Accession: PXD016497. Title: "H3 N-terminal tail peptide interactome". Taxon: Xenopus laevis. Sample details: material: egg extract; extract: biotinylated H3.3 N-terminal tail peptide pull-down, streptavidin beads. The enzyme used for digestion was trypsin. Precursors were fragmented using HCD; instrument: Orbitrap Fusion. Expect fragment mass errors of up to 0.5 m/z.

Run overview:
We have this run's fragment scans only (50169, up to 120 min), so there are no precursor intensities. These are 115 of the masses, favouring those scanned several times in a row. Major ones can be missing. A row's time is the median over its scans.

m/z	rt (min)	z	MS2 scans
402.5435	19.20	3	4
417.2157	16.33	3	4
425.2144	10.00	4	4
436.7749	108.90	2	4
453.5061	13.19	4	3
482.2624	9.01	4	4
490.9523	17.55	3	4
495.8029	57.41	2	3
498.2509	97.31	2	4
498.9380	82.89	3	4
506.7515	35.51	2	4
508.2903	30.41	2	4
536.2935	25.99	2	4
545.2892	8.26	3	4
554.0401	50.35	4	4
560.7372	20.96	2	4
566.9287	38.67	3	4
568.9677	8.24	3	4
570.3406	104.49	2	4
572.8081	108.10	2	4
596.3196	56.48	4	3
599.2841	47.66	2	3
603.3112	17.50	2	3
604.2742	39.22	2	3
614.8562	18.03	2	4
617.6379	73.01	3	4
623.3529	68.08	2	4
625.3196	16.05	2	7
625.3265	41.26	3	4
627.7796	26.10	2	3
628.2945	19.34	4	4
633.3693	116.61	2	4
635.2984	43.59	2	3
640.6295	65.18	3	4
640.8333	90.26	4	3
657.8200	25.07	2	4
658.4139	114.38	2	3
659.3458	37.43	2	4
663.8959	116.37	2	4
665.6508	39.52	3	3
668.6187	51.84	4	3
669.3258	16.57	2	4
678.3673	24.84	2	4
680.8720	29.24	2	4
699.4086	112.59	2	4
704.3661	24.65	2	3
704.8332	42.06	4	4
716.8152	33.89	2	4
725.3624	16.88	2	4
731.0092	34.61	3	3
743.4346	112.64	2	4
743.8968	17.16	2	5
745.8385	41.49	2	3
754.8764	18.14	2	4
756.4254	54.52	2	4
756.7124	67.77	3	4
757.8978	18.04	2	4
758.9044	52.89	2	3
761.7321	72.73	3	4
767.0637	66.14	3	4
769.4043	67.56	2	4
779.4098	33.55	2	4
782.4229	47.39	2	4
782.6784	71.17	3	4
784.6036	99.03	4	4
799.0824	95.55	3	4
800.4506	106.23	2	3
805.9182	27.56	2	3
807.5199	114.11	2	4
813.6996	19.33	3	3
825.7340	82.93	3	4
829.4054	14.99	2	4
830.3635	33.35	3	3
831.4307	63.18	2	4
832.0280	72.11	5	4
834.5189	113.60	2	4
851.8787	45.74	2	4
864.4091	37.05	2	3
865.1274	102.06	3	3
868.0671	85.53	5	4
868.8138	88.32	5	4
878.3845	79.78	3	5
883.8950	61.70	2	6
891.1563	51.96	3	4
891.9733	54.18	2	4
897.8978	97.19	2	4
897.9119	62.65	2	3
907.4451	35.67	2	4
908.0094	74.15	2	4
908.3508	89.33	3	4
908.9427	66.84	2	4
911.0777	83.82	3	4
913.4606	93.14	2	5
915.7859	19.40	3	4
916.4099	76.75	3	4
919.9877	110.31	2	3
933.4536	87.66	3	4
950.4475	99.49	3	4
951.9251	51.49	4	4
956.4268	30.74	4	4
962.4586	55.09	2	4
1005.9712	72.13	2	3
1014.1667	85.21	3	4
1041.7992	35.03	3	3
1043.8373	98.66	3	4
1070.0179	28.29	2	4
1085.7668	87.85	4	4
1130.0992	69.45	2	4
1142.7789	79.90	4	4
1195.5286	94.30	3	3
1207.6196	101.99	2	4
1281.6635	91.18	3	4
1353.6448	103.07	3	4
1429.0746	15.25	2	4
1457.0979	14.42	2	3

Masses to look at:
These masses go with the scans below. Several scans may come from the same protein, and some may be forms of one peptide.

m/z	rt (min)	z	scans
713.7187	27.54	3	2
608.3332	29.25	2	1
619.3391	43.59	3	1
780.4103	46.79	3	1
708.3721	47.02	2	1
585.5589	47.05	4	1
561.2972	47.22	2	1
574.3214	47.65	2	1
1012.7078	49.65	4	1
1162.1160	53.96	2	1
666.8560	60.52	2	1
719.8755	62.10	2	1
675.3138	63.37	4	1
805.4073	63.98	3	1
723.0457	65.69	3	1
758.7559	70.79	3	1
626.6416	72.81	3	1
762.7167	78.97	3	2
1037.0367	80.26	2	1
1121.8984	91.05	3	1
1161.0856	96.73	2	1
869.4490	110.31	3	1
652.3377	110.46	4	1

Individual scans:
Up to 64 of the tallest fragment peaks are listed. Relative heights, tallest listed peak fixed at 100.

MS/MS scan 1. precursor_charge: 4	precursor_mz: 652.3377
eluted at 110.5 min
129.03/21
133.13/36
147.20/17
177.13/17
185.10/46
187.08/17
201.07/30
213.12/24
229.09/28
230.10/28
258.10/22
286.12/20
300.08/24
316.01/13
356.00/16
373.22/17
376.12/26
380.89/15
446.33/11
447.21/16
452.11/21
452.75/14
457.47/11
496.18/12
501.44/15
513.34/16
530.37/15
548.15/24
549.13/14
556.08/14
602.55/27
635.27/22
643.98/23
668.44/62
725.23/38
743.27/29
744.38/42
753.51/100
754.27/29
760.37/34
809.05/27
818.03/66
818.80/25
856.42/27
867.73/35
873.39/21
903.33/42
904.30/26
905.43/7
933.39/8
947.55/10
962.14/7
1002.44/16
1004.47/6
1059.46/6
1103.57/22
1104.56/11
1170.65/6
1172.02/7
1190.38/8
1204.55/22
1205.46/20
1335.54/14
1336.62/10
Ranking: {"VINDNFGIVEGLMTTVHAFTATQK": "99%"}
What each peak is: 147.20 y1 +K, 376.12 y3 +TQ, 447.21 y4 +A, 548.15 y5 +T, 903.33 y8 +HAF, 452.11 y8 2+, 1002.44 y9 +V, 1103.57 y10 +T, 1204.55 y11 +T, 1335.54 y12 +M, 668.44 y12 2+, 725.23 y13 2+ +L, 753.51 y14 2+ +G, 818.03 y15 2+ +E, 867.73 y16 2+ +V, 213.12 b2 +VI, 556.08 b5 +NDN, 760.37 b7 +FG, 873.39 b8 +I, 129.03 y1-H2O, 258.10 y2-NH3, 809.05 y15-H2O 2+, 856.42 b8-NH3, 947.55 b18-H2O 2+, 185.10 a2, 743.27 b7-NH3 or b14-H2O 2+, 904.30 y8 13C, 1104.56 y10 13C, 1205.46 y11 13C, 1336.62 y12 13C

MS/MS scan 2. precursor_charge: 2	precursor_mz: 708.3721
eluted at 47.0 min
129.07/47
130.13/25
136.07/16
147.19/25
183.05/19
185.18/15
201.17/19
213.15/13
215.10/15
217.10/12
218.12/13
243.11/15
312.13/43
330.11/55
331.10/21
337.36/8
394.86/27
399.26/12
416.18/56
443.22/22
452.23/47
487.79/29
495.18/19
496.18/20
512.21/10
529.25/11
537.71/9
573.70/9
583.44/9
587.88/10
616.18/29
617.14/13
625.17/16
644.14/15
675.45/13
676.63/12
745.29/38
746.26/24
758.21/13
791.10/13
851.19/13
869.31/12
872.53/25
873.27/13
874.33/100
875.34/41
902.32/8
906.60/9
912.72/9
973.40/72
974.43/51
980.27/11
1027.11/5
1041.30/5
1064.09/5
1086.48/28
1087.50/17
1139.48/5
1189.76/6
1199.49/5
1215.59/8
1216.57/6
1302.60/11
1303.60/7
Ranking: {"ISEIVEESLPSGR": "99%"}
What each peak is: 416.18 y4, 529.25 y5 +L, 616.18 y6 +S, 745.29 y7 +E, 874.33 y8 +E, 973.40 y9 +V, 1086.48 y10 +I, 1215.59 y11 +E, 1302.60 y12 +S, 201.17 b2 +IS, 330.11 b3 +E, 443.22 b4 +I, 215.10 y2-NH3, 512.21 y5-NH3, 183.05 b2-H2O, 312.13 b3-H2O, 869.31 b8-H2O, 617.14 y6 13C, 875.34 y8 13C, 974.43 y9 13C, 1087.50 y10 13C, 1216.57 y11 13C, 1303.60 y12 13C

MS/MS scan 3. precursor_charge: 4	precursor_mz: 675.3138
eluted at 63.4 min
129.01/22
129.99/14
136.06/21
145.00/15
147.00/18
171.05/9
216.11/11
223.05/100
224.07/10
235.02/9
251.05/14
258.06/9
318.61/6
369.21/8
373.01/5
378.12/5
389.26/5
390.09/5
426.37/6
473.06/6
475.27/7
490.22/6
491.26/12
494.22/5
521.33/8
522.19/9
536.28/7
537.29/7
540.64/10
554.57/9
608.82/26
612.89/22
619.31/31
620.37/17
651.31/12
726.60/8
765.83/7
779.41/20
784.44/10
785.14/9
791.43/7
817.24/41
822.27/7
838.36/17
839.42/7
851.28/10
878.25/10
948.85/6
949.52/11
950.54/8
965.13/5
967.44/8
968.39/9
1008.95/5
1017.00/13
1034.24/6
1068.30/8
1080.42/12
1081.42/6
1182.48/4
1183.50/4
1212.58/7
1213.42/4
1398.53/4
Ranking: {"SYPGVMHNTNQEEMMAVKDFLEK": "99%"}
What each peak is: 147.00 y1 +K, 389.26 y3 +LE, 536.28 y4 +F, 651.31 y5 +D, 779.41 y6 +K, 390.09 y6 2+, 949.52 y8 +AV, 475.27 y8 2+, 1080.42 y9 +M, 784.44 y20 3+, 251.05 b2 +SY, 494.22 b9 2+, 129.01 y1-H2O, 258.06 y2-H2O, 223.05 a2, 136.06 immonium Y, 950.54 y8 13C, 1081.42 y9 13C

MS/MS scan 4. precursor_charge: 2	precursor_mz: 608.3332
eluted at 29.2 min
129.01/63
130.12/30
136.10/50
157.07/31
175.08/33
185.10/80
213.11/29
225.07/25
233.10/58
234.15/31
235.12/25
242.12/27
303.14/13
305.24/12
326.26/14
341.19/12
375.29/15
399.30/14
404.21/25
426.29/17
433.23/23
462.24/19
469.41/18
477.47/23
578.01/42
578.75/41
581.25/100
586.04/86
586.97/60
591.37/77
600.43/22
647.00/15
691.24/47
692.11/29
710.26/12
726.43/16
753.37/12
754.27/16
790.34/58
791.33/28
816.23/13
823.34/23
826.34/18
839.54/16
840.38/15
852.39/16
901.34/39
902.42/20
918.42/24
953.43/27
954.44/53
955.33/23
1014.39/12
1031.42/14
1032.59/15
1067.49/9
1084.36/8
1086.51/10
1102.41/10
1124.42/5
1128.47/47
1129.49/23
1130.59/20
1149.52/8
Ranking: {"LALQVEEQASK": "99%"}
What each peak is: 305.24 y3 +ASK, 433.23 y4 +Q, 691.24 y6 +EE, 790.34 y7 +V, 918.42 y8 +Q, 1031.42 y9 +L, 1102.41 y10 +A, 185.10 b2 +LA, 426.29 b4 +LQ, 129.01 y1-H2O, 1014.39 y9-NH3, 157.07 a2, 791.33 y7 13C

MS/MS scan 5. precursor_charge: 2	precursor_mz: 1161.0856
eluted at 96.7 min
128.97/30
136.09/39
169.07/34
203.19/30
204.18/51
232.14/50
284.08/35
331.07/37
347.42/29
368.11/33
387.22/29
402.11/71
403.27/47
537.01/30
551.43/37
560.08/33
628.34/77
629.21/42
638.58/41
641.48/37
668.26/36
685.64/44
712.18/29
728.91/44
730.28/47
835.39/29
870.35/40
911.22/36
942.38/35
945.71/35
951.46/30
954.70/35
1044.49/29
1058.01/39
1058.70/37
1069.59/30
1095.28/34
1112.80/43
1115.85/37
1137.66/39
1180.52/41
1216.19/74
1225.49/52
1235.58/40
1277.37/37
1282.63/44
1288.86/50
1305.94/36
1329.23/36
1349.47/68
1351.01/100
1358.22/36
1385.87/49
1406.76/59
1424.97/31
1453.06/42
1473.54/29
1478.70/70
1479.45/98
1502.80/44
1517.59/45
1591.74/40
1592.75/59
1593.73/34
Ranking: {"STQGDQIIEDEYNTVLIAVGR": "90%"}
What each peak is: 232.14 y2 +GR, 331.07 y3 +V, 402.11 y4 +A, 628.34 y6 +LI, 942.38 y9 +NTV, 1349.47 y12 +DEY, 1478.70 y13 +E, 1591.74 y14 +I, 730.28 b7, 712.18 b7-H2O, 1069.59 b10-H2O, 136.09 immonium Y, 629.21 y6 13C

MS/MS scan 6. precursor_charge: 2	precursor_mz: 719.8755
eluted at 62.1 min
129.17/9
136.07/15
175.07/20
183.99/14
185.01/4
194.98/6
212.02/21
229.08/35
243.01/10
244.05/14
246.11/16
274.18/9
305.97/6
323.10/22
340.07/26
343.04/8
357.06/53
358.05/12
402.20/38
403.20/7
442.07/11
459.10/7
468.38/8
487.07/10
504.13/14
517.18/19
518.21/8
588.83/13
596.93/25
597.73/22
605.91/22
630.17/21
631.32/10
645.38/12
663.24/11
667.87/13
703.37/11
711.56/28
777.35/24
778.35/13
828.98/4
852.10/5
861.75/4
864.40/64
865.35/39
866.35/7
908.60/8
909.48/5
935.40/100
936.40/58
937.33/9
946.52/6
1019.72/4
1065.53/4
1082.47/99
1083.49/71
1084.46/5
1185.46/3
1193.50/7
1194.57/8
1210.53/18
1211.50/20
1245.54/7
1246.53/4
Ranking: {"VEQHVSNAASLGAR": "80%"}
What each peak is: 175.07 y1 +R, 246.11 y2 +A, 645.38 y7, 323.10 y7 2+, 1082.47 y11, 1210.53 y12 +Q, 605.91 y12 2+, 229.08 b2 +VE, 357.06 b3 +Q, 1065.53 y11-NH3, 596.93 y12-H2O 2+, 212.02 b2-NH3, 340.07 b3-NH3, 663.24 b6-NH3, 777.35 b7-NH3, 358.05 b3 13C, 778.35 b7-NH3 13C, 1083.49 y11 13C

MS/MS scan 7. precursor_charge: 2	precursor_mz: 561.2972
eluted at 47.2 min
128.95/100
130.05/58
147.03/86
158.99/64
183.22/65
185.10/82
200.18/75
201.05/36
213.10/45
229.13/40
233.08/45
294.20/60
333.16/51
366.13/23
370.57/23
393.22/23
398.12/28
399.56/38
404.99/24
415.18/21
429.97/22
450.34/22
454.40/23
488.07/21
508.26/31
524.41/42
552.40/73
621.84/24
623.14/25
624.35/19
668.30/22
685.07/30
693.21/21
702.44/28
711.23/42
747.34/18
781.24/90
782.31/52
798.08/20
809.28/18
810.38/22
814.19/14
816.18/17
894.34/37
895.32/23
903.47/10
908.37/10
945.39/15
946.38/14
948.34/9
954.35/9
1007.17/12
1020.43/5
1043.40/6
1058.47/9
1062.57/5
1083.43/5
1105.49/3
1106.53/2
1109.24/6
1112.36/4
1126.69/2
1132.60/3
Ranking: {"QVISADDVFK": "99%"}
What each peak is: 147.03 y1 +K, 294.20 y2 +F, 393.22 y3 +V, 508.26 y4 +D, 623.14 y5 +D, 781.24 y7 +SA, 894.34 y8 +I, 128.95 y1-H2O, 711.23 b7-H2O, 810.38 b8-H2O, 200.18 a2, 552.40 precursor-H2O 2+, 782.31 y7 13C, 895.32 y8 13C

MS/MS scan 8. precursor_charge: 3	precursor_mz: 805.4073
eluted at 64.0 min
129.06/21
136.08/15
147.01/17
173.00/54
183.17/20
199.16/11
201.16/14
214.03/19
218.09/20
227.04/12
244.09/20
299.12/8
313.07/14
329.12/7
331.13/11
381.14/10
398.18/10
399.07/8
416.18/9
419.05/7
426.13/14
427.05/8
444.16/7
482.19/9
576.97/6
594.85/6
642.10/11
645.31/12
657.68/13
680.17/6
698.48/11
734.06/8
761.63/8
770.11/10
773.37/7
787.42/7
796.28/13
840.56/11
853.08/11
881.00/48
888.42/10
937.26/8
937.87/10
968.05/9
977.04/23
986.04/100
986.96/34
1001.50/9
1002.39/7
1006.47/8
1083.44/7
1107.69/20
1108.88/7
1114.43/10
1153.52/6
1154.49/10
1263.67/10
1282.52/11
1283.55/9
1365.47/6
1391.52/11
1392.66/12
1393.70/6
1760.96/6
Ranking: {"SLDGAPIGGTTDQSLLKDYTYAK": "99%"}
What each peak is: 147.01 y1 +K, 218.09 y2 +A, 381.14 y3 +Y, 482.19 y4 +T, 645.31 y5 +Y, 888.42 y7 +KD, 1001.50 y8 +L, 1114.43 y9 +L, 773.37 y13 2+, 1760.96 y16 +GGT, 881.00 y16 2+, 937.87 y17 2+ +I, 986.04 y18 2+ +P, 657.68 y18 3+, 1107.69 y21 2+ +DGA, 201.16 b2 +SL, 444.16 b5 +DGA, 129.06 y1-H2O, 977.04 y18-H2O 2+, 183.17 b2-H2O, 426.13 b5-H2O, 1282.52 b14-H2O, 698.48 b15-H2O 2+, 173.00 a2, 416.18 a5, 136.08 immonium Y, 1002.39 y8 13C, 1283.55 b14-H2O 13C

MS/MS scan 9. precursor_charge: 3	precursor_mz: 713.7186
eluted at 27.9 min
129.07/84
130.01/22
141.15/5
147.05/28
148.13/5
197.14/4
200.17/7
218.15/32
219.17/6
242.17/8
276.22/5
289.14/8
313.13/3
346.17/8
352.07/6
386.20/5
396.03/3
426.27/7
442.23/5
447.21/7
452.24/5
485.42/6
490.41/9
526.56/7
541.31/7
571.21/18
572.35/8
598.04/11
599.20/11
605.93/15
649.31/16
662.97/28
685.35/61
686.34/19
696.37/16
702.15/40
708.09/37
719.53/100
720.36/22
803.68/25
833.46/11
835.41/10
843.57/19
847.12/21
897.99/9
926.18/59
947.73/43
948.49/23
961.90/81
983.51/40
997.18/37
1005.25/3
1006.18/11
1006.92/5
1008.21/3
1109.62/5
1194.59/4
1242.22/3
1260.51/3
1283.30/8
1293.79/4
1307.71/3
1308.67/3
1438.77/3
Ranking: {"LWRDGRGAGQNIIPASTGAAK": "99%"}
What each peak is: 147.05 y1 +K, 218.15 y2 +A, 289.14 y3 +A, 346.17 y4 +G, 447.21 y5 +T, 702.15 y8 +PAS, 571.21 b4, 485.42 b9 2+, 662.97 b12 2+ +QNI, 719.53 b13 2+ +I, 803.68 b15 2+ +PA, 847.12 b16 2+ +S, 926.18 b18 2+ +TG, 961.90 b19 2+ +A, 997.18 b20 2+ +A, 129.07 y1-H2O, 200.17 y2-H2O, 685.35 y8-NH3, 833.46 y18-H2O 2+, 1194.59 b11-NH3, 708.09 precursor-H2O 3+, 572.35 b4 13C, 686.34 y8-NH3 13C

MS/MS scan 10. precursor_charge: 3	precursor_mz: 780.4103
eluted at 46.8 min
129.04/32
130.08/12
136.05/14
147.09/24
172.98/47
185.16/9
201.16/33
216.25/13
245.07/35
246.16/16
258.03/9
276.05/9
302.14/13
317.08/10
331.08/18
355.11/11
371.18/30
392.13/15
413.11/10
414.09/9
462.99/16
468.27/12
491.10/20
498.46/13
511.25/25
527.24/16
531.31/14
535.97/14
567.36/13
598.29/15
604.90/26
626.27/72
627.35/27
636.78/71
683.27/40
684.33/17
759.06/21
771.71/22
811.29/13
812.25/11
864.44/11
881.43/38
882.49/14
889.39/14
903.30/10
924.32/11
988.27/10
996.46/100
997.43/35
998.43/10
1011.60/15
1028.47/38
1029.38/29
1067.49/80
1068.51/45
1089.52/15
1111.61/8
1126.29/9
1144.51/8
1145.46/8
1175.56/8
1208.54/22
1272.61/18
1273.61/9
Ranking: {"RVVISAPSADAPM(+15.99)FVVGVNHEK": "98%"}
What each peak is: 147.09 y1 +K, 276.05 y2 +E, 413.11 y3 +H, 527.24 y4 +N, 626.27 y5 +V, 683.27 y6 +G, 1028.47 y9 +FVV, 1175.56 y10 +M(+15.99), 1272.61 y11 +P, 636.78 y11 2+, 355.11 b3 +RVV, 468.27 b4 +I, 996.46 b10, 1067.49 b11 +A, 258.03 y2-H2O, 598.29 a6, 129.04 a1 or y1-H2O, 864.44 b9-NH3 or y8-NH3, 881.43 y8 or b9, 627.35 y5 13C, 684.33 y6 13C, 997.43 b10 13C, 1029.38 y9 13C, 1068.51 b11 13C, 1273.61 y11 13C

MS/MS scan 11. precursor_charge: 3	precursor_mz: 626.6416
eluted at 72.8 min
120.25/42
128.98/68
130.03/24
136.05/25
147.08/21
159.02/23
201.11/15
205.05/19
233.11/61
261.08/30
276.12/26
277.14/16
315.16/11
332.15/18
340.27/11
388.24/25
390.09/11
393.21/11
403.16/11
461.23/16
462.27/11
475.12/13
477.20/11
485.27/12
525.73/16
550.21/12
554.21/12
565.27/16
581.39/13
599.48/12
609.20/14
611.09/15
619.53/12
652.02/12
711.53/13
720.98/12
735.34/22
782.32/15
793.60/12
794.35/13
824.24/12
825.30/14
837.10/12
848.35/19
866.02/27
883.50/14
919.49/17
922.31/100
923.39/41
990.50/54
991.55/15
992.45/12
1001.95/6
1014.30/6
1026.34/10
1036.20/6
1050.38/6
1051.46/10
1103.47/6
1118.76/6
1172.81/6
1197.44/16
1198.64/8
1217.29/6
Ranking: {"FGSFEIFKPTDEFTGR": "99%"}
What each peak is: 609.20 y5, 825.30 y7 +TD, 922.31 y8 +P, 1050.38 y9 +K, 525.73 y9 2+, 1197.44 y10 +F, 599.48 y10 2+, 794.35 y13 2+ +FEI, 866.02 y15 2+ +GS, 205.05 b2 +FG, 824.24 b14 2+, 315.16 y3-H2O, 550.21 b5-H2O, 120.25 immonium F, 923.39 y8 13C, 1198.64 y10 13C

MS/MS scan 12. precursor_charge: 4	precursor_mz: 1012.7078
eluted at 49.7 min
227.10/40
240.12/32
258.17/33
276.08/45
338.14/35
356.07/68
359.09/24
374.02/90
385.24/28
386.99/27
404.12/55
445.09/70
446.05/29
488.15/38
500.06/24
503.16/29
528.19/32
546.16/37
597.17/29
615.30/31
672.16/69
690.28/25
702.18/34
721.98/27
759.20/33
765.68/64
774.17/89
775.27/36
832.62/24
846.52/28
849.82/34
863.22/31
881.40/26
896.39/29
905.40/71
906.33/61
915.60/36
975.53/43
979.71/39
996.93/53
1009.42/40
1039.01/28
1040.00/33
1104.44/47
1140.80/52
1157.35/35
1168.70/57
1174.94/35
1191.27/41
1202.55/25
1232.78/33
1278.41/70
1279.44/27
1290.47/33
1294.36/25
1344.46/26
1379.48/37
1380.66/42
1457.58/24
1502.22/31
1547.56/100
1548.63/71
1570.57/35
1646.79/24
Ranking: {"(+42.01)-TTEATSGIELNDSRQPEDQEEQPATSSEESQQVQEK": "99%"}
What each peak is: 276.08 y2 +EK, 404.12 y3 +Q, 503.16 y4 +V, 846.52 y7 +SQQ, 975.53 y8 +E, 488.15 y8 2+, 1104.44 y9 +E, 1278.41 y11 +SS, 1379.48 y12 +T, 1547.56 y14 +PA, 896.39 y23 3+, 1502.22 y26 2+ +NDS, 374.02 b3 +(+42.01)-TTE, 445.09 b4 +A, 546.16 b5 +T, 356.07 b3-H2O, 672.16 b7-H2O, 690.28 b7 or y12 2+, 759.20 y6 or b14 2+, 1344.46 b13-NH3 or y23 2+, 446.05 b4 13C, 1279.44 y11 13C, 1548.63 y14 13C

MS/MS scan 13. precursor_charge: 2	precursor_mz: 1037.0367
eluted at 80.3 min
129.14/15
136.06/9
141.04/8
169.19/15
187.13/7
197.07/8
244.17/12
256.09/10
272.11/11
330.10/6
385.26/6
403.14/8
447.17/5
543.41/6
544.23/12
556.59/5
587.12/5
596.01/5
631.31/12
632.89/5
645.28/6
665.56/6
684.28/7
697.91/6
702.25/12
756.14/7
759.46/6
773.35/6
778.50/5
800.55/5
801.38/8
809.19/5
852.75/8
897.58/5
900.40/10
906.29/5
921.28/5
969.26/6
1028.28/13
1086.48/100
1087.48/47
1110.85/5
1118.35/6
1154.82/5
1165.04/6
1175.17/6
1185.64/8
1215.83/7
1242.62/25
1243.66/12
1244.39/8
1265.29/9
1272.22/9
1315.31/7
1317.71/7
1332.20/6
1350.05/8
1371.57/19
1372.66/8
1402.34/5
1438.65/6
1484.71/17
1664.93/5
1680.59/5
Ranking: {"SVPASFLEGVPTEQPYVPR": "99%"}
What each peak is: 272.11 y2 +PR, 631.31 y5 +PYV, 759.46 y6 +Q, 1086.48 y9 +PTE, 544.23 y9 2+, 1242.62 y11 +GV, 1371.57 y12 +E, 1484.71 y13 +L, 187.13 b2 +SV, 702.25 b7, 169.19 b2-H2O, 684.28 b7-H2O, 256.09 a3, 1028.28 precursor-H2O 2+, 136.06 immonium Y, 1087.48 y9 13C, 1243.66 y11 13C, 1372.66 y12 13C

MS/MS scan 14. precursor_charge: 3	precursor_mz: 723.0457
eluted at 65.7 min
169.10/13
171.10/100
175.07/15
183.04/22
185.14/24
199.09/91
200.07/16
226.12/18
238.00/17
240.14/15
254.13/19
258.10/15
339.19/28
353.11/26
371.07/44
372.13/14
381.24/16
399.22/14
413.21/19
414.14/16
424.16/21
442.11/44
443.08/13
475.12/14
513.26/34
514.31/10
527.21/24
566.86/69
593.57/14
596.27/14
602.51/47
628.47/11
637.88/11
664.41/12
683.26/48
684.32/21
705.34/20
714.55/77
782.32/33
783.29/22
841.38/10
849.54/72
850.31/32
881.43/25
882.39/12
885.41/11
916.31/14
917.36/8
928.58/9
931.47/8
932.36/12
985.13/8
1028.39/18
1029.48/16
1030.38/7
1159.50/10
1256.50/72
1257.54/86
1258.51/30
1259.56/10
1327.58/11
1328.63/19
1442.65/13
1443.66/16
Relative to scan 10, the neutral mass is about 172.09 Da lighter. Recurring here: scan 10's y3, y4, y6 and y9.
Ranking: {"VVISAPSADAPMFVVGVNHEK": "99%"}
What each peak is: 413.21 y3 +HEK, 527.21 y4 +N, 683.26 y6 +GV, 782.32 y7 +V, 881.43 y8 +V, 1028.39 y9 +F, 1159.50 y10 +M, 1256.50 y11 +P, 1327.58 y12 +A, 664.41 y12 2+, 1442.65 y13 +D, 849.54 y16 2+ +PSA, 566.86 y16 3+, 885.41 y17 2+ +A, 928.58 y18 2+ +S, 985.13 y19 2+ +I, 199.09 b2 +VV, 399.22 b4 +IS, 258.10 y2-H2O, 171.10 a2, 381.24 b4-H2O or y10-H2O 3+, 684.32 y6 13C, 882.39 y8 13C

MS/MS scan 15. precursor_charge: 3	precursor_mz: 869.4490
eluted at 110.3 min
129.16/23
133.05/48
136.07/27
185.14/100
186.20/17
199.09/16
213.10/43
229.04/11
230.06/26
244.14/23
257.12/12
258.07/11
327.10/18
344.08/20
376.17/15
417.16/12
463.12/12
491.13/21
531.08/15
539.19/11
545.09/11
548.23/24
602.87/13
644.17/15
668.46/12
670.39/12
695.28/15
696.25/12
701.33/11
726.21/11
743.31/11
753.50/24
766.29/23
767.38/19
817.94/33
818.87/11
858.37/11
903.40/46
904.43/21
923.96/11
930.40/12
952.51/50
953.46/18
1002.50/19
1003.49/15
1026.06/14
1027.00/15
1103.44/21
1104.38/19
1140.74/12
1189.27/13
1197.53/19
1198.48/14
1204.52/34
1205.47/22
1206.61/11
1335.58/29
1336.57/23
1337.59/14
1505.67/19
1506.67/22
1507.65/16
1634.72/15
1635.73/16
The same neutral mass as scan 1, in a different charge state and at about the same time. Recurring here: that scan's y8, y9, y10, y11, y12, y12 2+, y14 2+ and y15 2+.
Ranking: {"VINDNFGIVEGLMTTVHAFTATQK": "99%"}
What each peak is: 376.17 y3 +TQK, 548.23 y5 +TA, 695.28 y6 +F, 766.29 y7 +A, 903.40 y8 +H, 1002.50 y9 +V, 1103.44 y10 +T, 1204.52 y11 +T, 602.87 y11 2+, 1335.58 y12 +M, 668.46 y12 2+, 1505.67 y14 +GL, 753.50 y14 2+, 1634.72 y15 +E, 817.94 y15 2+, 923.96 y17 2+ +IV, 952.51 y18 2+ +G, 1026.06 y19 2+ +F, 1140.74 y21 2+ +DN, 1197.53 y22 2+ +N, 213.10 b2 +VI, 327.10 b3 +N, 257.12 y2-H2O, 858.37 y16-H2O 2+, 539.19 b5-NH3, 185.14 a2, 743.31 b14-H2O 2+ or b7-NH3, 904.43 y8 13C, 1003.49 y9 13C, 1205.47 y11 13C, 1336.57 y12 13C, 1635.73 y15 13C

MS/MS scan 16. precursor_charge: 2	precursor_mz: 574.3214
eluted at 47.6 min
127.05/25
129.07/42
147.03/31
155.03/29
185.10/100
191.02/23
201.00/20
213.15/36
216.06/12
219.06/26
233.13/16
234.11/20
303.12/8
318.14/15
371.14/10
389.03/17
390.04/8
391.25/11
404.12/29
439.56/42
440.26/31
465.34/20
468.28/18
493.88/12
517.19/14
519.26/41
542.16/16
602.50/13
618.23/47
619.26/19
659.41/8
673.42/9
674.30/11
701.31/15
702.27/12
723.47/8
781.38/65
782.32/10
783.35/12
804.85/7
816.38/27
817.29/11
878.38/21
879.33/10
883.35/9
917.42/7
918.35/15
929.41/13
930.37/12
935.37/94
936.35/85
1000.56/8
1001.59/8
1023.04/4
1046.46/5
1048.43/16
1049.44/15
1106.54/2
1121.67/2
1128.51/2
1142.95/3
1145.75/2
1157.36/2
Ranking: {"VLGPYVDGLSK": "99%"}
What each peak is: 147.03 y1 +K, 234.11 y2 +S, 404.12 y4 +GL, 519.26 y5 +D, 618.23 y6 +V, 781.38 y7 +Y, 391.25 y7 2+, 878.38 y8 +P, 439.56 y8 2+, 935.37 y9 +G, 468.28 y9 2+, 1048.43 y10 +L, 213.15 b2 +VL, 1001.59 b10, 129.07 y1-H2O, 216.06 y2-H2O, 917.42 y9-H2O, 918.35 y9-NH3, 783.35 b8-H2O, 185.10 a2, 619.26 y6 13C, 782.32 y7 13C, 879.33 y8 13C

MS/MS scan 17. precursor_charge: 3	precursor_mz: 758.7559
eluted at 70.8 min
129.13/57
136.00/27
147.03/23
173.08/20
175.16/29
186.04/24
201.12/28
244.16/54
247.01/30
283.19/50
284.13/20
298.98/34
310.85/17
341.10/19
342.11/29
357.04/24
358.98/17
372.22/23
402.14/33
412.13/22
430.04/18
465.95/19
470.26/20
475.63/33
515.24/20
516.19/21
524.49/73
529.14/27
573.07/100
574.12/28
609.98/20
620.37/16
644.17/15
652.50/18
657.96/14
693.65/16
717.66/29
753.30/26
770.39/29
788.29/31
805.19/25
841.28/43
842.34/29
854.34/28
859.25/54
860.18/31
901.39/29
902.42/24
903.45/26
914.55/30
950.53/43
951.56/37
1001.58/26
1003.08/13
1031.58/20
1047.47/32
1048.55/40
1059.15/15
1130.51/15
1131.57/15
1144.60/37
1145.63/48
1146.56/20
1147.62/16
Ranking: {"SLAPPPGPPGSTAPPPPLQSALPK": "99%"}
What each peak is: 147.03 y1 +K, 244.16 y2 +P, 515.24 y5 +SAL, 950.53 y9, 1047.47 y10 +P, 524.49 y10 2+, 1144.60 y11 +P, 573.07 y11 2+, 201.12 b2 +SL, 620.37 b7, 1130.51 b13, 129.13 y1-H2O, 173.08 a2

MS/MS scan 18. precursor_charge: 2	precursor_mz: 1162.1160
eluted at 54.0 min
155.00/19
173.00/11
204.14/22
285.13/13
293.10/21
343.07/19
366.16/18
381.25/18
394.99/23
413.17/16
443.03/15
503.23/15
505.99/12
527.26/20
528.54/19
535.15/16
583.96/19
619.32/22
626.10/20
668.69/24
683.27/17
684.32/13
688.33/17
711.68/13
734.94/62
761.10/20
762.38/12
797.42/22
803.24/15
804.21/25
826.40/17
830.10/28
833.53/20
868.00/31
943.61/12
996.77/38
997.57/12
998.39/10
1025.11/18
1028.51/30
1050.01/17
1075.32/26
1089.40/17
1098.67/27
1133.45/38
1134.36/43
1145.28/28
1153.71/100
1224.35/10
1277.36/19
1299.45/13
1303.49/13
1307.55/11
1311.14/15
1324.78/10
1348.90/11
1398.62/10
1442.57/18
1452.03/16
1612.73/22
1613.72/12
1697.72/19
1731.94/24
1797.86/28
Relative to scan 10, this peptide measures about 15.99 Da lighter. Shared peaks include scan 10's b10, y3, y4, y6 and y9.
Ranking: {"RVVISAPSADAPMFVVGVNHEK": "90%"}
What each peak is: 413.17 y3 +HEK, 527.26 y4 +N, 683.27 y6 +GV, 1028.51 y9 +FVV, 996.77 b10, 626.10 y5 or b6, 1442.57 y13 or b14, 1697.72 y16 or b17, 997.57 b10 13C

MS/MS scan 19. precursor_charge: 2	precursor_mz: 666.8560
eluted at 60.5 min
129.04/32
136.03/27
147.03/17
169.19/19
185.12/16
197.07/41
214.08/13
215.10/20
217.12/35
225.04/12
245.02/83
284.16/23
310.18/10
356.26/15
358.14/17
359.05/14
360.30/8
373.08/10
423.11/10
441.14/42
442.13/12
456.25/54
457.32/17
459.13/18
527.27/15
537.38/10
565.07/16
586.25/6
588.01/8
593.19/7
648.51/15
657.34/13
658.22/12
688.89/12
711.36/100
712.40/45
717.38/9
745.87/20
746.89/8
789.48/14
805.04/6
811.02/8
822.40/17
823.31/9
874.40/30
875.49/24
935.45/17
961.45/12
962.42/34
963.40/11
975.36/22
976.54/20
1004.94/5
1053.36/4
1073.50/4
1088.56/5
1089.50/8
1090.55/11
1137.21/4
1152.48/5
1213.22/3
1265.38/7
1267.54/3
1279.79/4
Ranking: {"DELTYPSAPVLK": "99%"}
What each peak is: 147.03 y1 +K, 456.25 y4 +PVL, 527.27 y5 +A, 711.36 y7 +PS, 356.26 y7 2+, 874.40 y8 +Y, 975.36 y9 +T, 1088.56 y10 +L, 245.02 b2 +DE, 358.14 b3 +L, 459.13 b4 +T, 1073.50 b10, 129.04 y1-H2O, 441.14 b4-H2O, 217.12 a2, 136.03 immonium Y, 442.13 b4-H2O 13C, 457.32 y4 13C, 712.40 y7 13C

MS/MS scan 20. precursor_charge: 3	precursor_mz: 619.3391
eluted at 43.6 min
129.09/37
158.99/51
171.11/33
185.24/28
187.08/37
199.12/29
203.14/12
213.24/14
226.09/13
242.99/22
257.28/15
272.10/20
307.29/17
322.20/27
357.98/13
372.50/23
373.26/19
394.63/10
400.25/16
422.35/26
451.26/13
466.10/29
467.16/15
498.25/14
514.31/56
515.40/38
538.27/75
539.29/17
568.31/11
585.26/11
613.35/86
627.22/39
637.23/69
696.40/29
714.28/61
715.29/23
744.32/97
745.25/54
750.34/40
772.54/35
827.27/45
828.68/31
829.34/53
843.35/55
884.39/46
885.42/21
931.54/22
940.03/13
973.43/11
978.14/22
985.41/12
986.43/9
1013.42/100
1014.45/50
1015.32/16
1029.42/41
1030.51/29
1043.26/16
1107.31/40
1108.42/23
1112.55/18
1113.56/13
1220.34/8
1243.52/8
Ranking: {"REVLESLGEVMVNKPR": "99%"}
What each peak is: 272.10 y2 +PR, 400.25 y3 +K, 514.31 y4 +N, 307.29 y5 2+ +V, 744.32 y6 +M, 843.35 y7 +V, 422.35 y7 2+, 1029.42 y9 +GE, 498.25 b4, 627.22 b5 +E, 714.28 b6 +S, 827.27 b7 +L, 884.39 b8 +G, 1013.42 b9 +E, 1112.55 b10 +V, 1243.52 b11 +M, 129.09 a1, 715.29 b6 13C, 745.25 y6 13C, 885.42 b8 13C, 1014.45 b9 13C, 1030.51 y9 13C, 1113.56 b10 13C

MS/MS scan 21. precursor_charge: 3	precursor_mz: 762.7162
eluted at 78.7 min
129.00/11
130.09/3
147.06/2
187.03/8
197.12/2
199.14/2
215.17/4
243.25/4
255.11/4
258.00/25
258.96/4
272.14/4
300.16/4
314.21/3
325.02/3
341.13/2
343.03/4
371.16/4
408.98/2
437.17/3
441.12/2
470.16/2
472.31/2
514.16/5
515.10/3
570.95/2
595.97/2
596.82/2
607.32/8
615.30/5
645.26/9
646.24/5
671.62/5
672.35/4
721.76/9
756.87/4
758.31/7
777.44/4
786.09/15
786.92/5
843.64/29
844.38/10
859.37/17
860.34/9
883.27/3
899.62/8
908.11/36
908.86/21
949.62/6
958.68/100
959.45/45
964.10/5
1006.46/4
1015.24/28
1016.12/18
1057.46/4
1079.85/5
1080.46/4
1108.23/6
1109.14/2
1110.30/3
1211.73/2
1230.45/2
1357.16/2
Ranking: {"AGELTEDEVERVVTIMQNPR": "99%"}
What each peak is: 272.14 y2 +PR, 514.16 y4 +QN, 645.26 y5 +M, 758.31 y6 +I, 859.37 y7 +T, 1057.46 y9 +VV, 607.32 y10 2+ +R, 672.35 y11 2+ +E, 721.76 y12 2+ +V, 786.09 y13 2+ +E, 843.64 y14 2+ +D, 908.11 y15 2+ +E, 958.68 y16 2+ +T, 1015.24 y17 2+ +L, 1108.23 y19 2+ +GE, 129.00 b2 +AG, 258.00 b3 +E, 371.16 b4 +L, 615.30 b11 2+, 255.11 y2-NH3, 646.24 y5 13C, 860.34 y7 13C

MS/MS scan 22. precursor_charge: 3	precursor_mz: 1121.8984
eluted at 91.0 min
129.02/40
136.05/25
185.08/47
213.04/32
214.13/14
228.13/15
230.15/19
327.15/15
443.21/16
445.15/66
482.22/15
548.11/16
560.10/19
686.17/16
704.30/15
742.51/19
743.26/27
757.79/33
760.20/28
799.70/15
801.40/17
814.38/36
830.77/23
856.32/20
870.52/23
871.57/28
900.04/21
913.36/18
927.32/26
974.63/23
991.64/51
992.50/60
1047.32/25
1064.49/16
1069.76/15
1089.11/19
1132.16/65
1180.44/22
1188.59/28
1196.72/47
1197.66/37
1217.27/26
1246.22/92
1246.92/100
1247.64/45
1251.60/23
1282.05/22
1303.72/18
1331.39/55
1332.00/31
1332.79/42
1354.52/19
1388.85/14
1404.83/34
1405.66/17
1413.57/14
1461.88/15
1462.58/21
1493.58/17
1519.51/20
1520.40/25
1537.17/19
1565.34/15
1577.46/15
Ranking: {"VINDNFGIVEGLMTTVHAYTATQKTVDGPSGK": "80%", "VINDNFGIVEGLM(+15.99)TTVHAFTATQKTVDGPSGK": "10%"}
What each peak is, assuming the first: 445.15 y5, 560.10 y6 +D, 1188.59 y12, 830.77 y16 2+, 1047.32 y20 2+, 1132.16 y22 2+ +GL, 1196.72 y23 2+ +E, 1246.22 y24 2+ +V, 1331.39 y26 2+ +GI, 1404.83 y27 2+ +F, 1461.88 y28 2+ +N, 1519.51 y29 2+ +D, 213.04 b2 +VI, 327.15 b3 +N, 1537.17 b29 2+, 129.02 y1-H2O, 686.17 b6-NH3, 856.32 b8-NH3, 185.08 a2, 743.26 b7-NH3 or y8-NH3, 760.20 y8 or b7, 136.05 immonium Y

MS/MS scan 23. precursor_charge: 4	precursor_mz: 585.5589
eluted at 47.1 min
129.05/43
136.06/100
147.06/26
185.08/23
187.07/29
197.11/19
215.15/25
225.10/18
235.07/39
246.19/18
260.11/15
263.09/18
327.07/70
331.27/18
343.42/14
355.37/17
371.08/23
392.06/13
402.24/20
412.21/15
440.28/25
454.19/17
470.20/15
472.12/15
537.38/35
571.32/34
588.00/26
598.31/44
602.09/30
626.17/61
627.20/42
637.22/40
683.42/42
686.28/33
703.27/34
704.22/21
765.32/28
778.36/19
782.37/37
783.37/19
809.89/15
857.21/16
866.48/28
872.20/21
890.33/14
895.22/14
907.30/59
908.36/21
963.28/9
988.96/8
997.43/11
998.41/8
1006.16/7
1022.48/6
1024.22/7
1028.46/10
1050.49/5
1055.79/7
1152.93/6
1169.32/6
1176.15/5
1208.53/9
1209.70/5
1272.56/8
The same neutral mass as scan 10, at another charge and at about the same time. Recurring here: scan 10's b3, y1, y5, y6, y9, y11 and y11 2+.
Ranking: {"RVVISAPSADAPM(+15.99)FVVGVNHEK": "99%"}
What each peak is: 147.06 y1 +K, 626.17 y5, 683.42 y6 +G, 782.37 y7 +V, 1028.46 y9 +FV, 1272.56 y11 +PM(+15.99), 637.22 y11 2+, 355.37 b3 +RVV, 235.07 b4 2+ +I, 907.30 b18 2+, 537.38 b5-H2O, 1050.49 b11-NH3, 327.07 a3, 440.28 a4, 129.05 a1 or y1-H2O, 765.32 y14 2+ or y7-NH3, 857.21 y16 2+ or b17 2+, 783.37 y7 13C

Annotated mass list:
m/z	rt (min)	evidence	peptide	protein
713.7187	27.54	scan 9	LWRDGRGAGQNIIPASTGAAK	gapdh
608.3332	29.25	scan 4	LALQVEEQASK	kif2c
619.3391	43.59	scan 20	REVLESLGEVMVNKPR	abcf1.L
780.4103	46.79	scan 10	RVVISAPSADAPM(+15.99)FVVGVNHEK	gapdh
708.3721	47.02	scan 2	ISEIVEESLPSGR	kif2c
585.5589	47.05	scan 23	RVVISAPSADAPM(+15.99)FVVGVNHEK	gapdh
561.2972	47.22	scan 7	QVISADDVFK	kif2c
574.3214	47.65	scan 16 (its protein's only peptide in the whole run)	VLGPYVDGLSK	kif13b.L (rests on one peptide)
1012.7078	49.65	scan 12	(+42.01)-TTEATSGIELNDSRQPEDQEEQPATSSEESQQVQEK	FERM domain-containing protein (A0A974CWR7)
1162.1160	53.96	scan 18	RVVISAPSADAPMFVVGVNHEK	gapdh
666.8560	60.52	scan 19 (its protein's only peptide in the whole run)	DELTYPSAPVLK	Deoxyuridine 5'-triphosphate nucleotidohydrolase (A0A974DES1) (rests on one peptide)
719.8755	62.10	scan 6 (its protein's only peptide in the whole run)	VEQHVSNAASLGAR (uncertain)	aldh5a1.L, if the peptide is right (rests on one peptide)
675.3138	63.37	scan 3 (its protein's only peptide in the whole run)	SYPGVMHNTNQEEMMAVKDFLEK	lypla2.L (rests on one peptide)
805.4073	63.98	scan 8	SLDGAPIGGTTDQSLLKDYTYAK	FERM domain-containing protein (A0A974CWR7)
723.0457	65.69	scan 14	VVISAPSADAPMFVVGVNHEK	gapdh
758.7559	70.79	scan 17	SLAPPPGPPGSTAPPPPLQSALPK	sec24a.L
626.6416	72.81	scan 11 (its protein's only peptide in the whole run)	FGSFEIFKPTDEFTGR	selenoo.L (rests on one peptide)
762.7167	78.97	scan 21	AGELTEDEVERVVTIMQNPR	rps18.L
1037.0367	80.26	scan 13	SVPASFLEGVPTEQPYVPR	trafd1.L
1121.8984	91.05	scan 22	VINDNFGIVEGLMTTVHAYTATQKTVDGPSGK (uncertain)	gapdh.L, if the peptide is right
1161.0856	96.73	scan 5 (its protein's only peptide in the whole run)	STQGDQIIEDEYNTVLIAVGR	txnrd3.L (rests on one peptide)
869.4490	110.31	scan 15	VINDNFGIVEGLMTTVHAFTATQK	gapdh
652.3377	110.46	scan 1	VINDNFGIVEGLMTTVHAFTATQK	gapdh

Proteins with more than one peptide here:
- Scans 1, 9, 10, 14, 15, 18 and 23: 4 peptides of Glyceraldehyde-3-phosphate dehydrogenase (gapdh, P51469). These scans cover residues 116-137, 161-184 and 193-213 of its 333 residues.
- Scans 2, 4 and 7: 3 peptides of Kinesin-like protein KIF2C (kif2c, Q91636). These scans cover residues 176-188, 442-451 and 710-720 of its 730 residues.
- Scans 8 and 12: 2 peptides of FERM domain-containing protein (XELAEV_18026974mg, A0A974CWR7). These scans cover residues 2-37 and 538-560 of its 966 residues.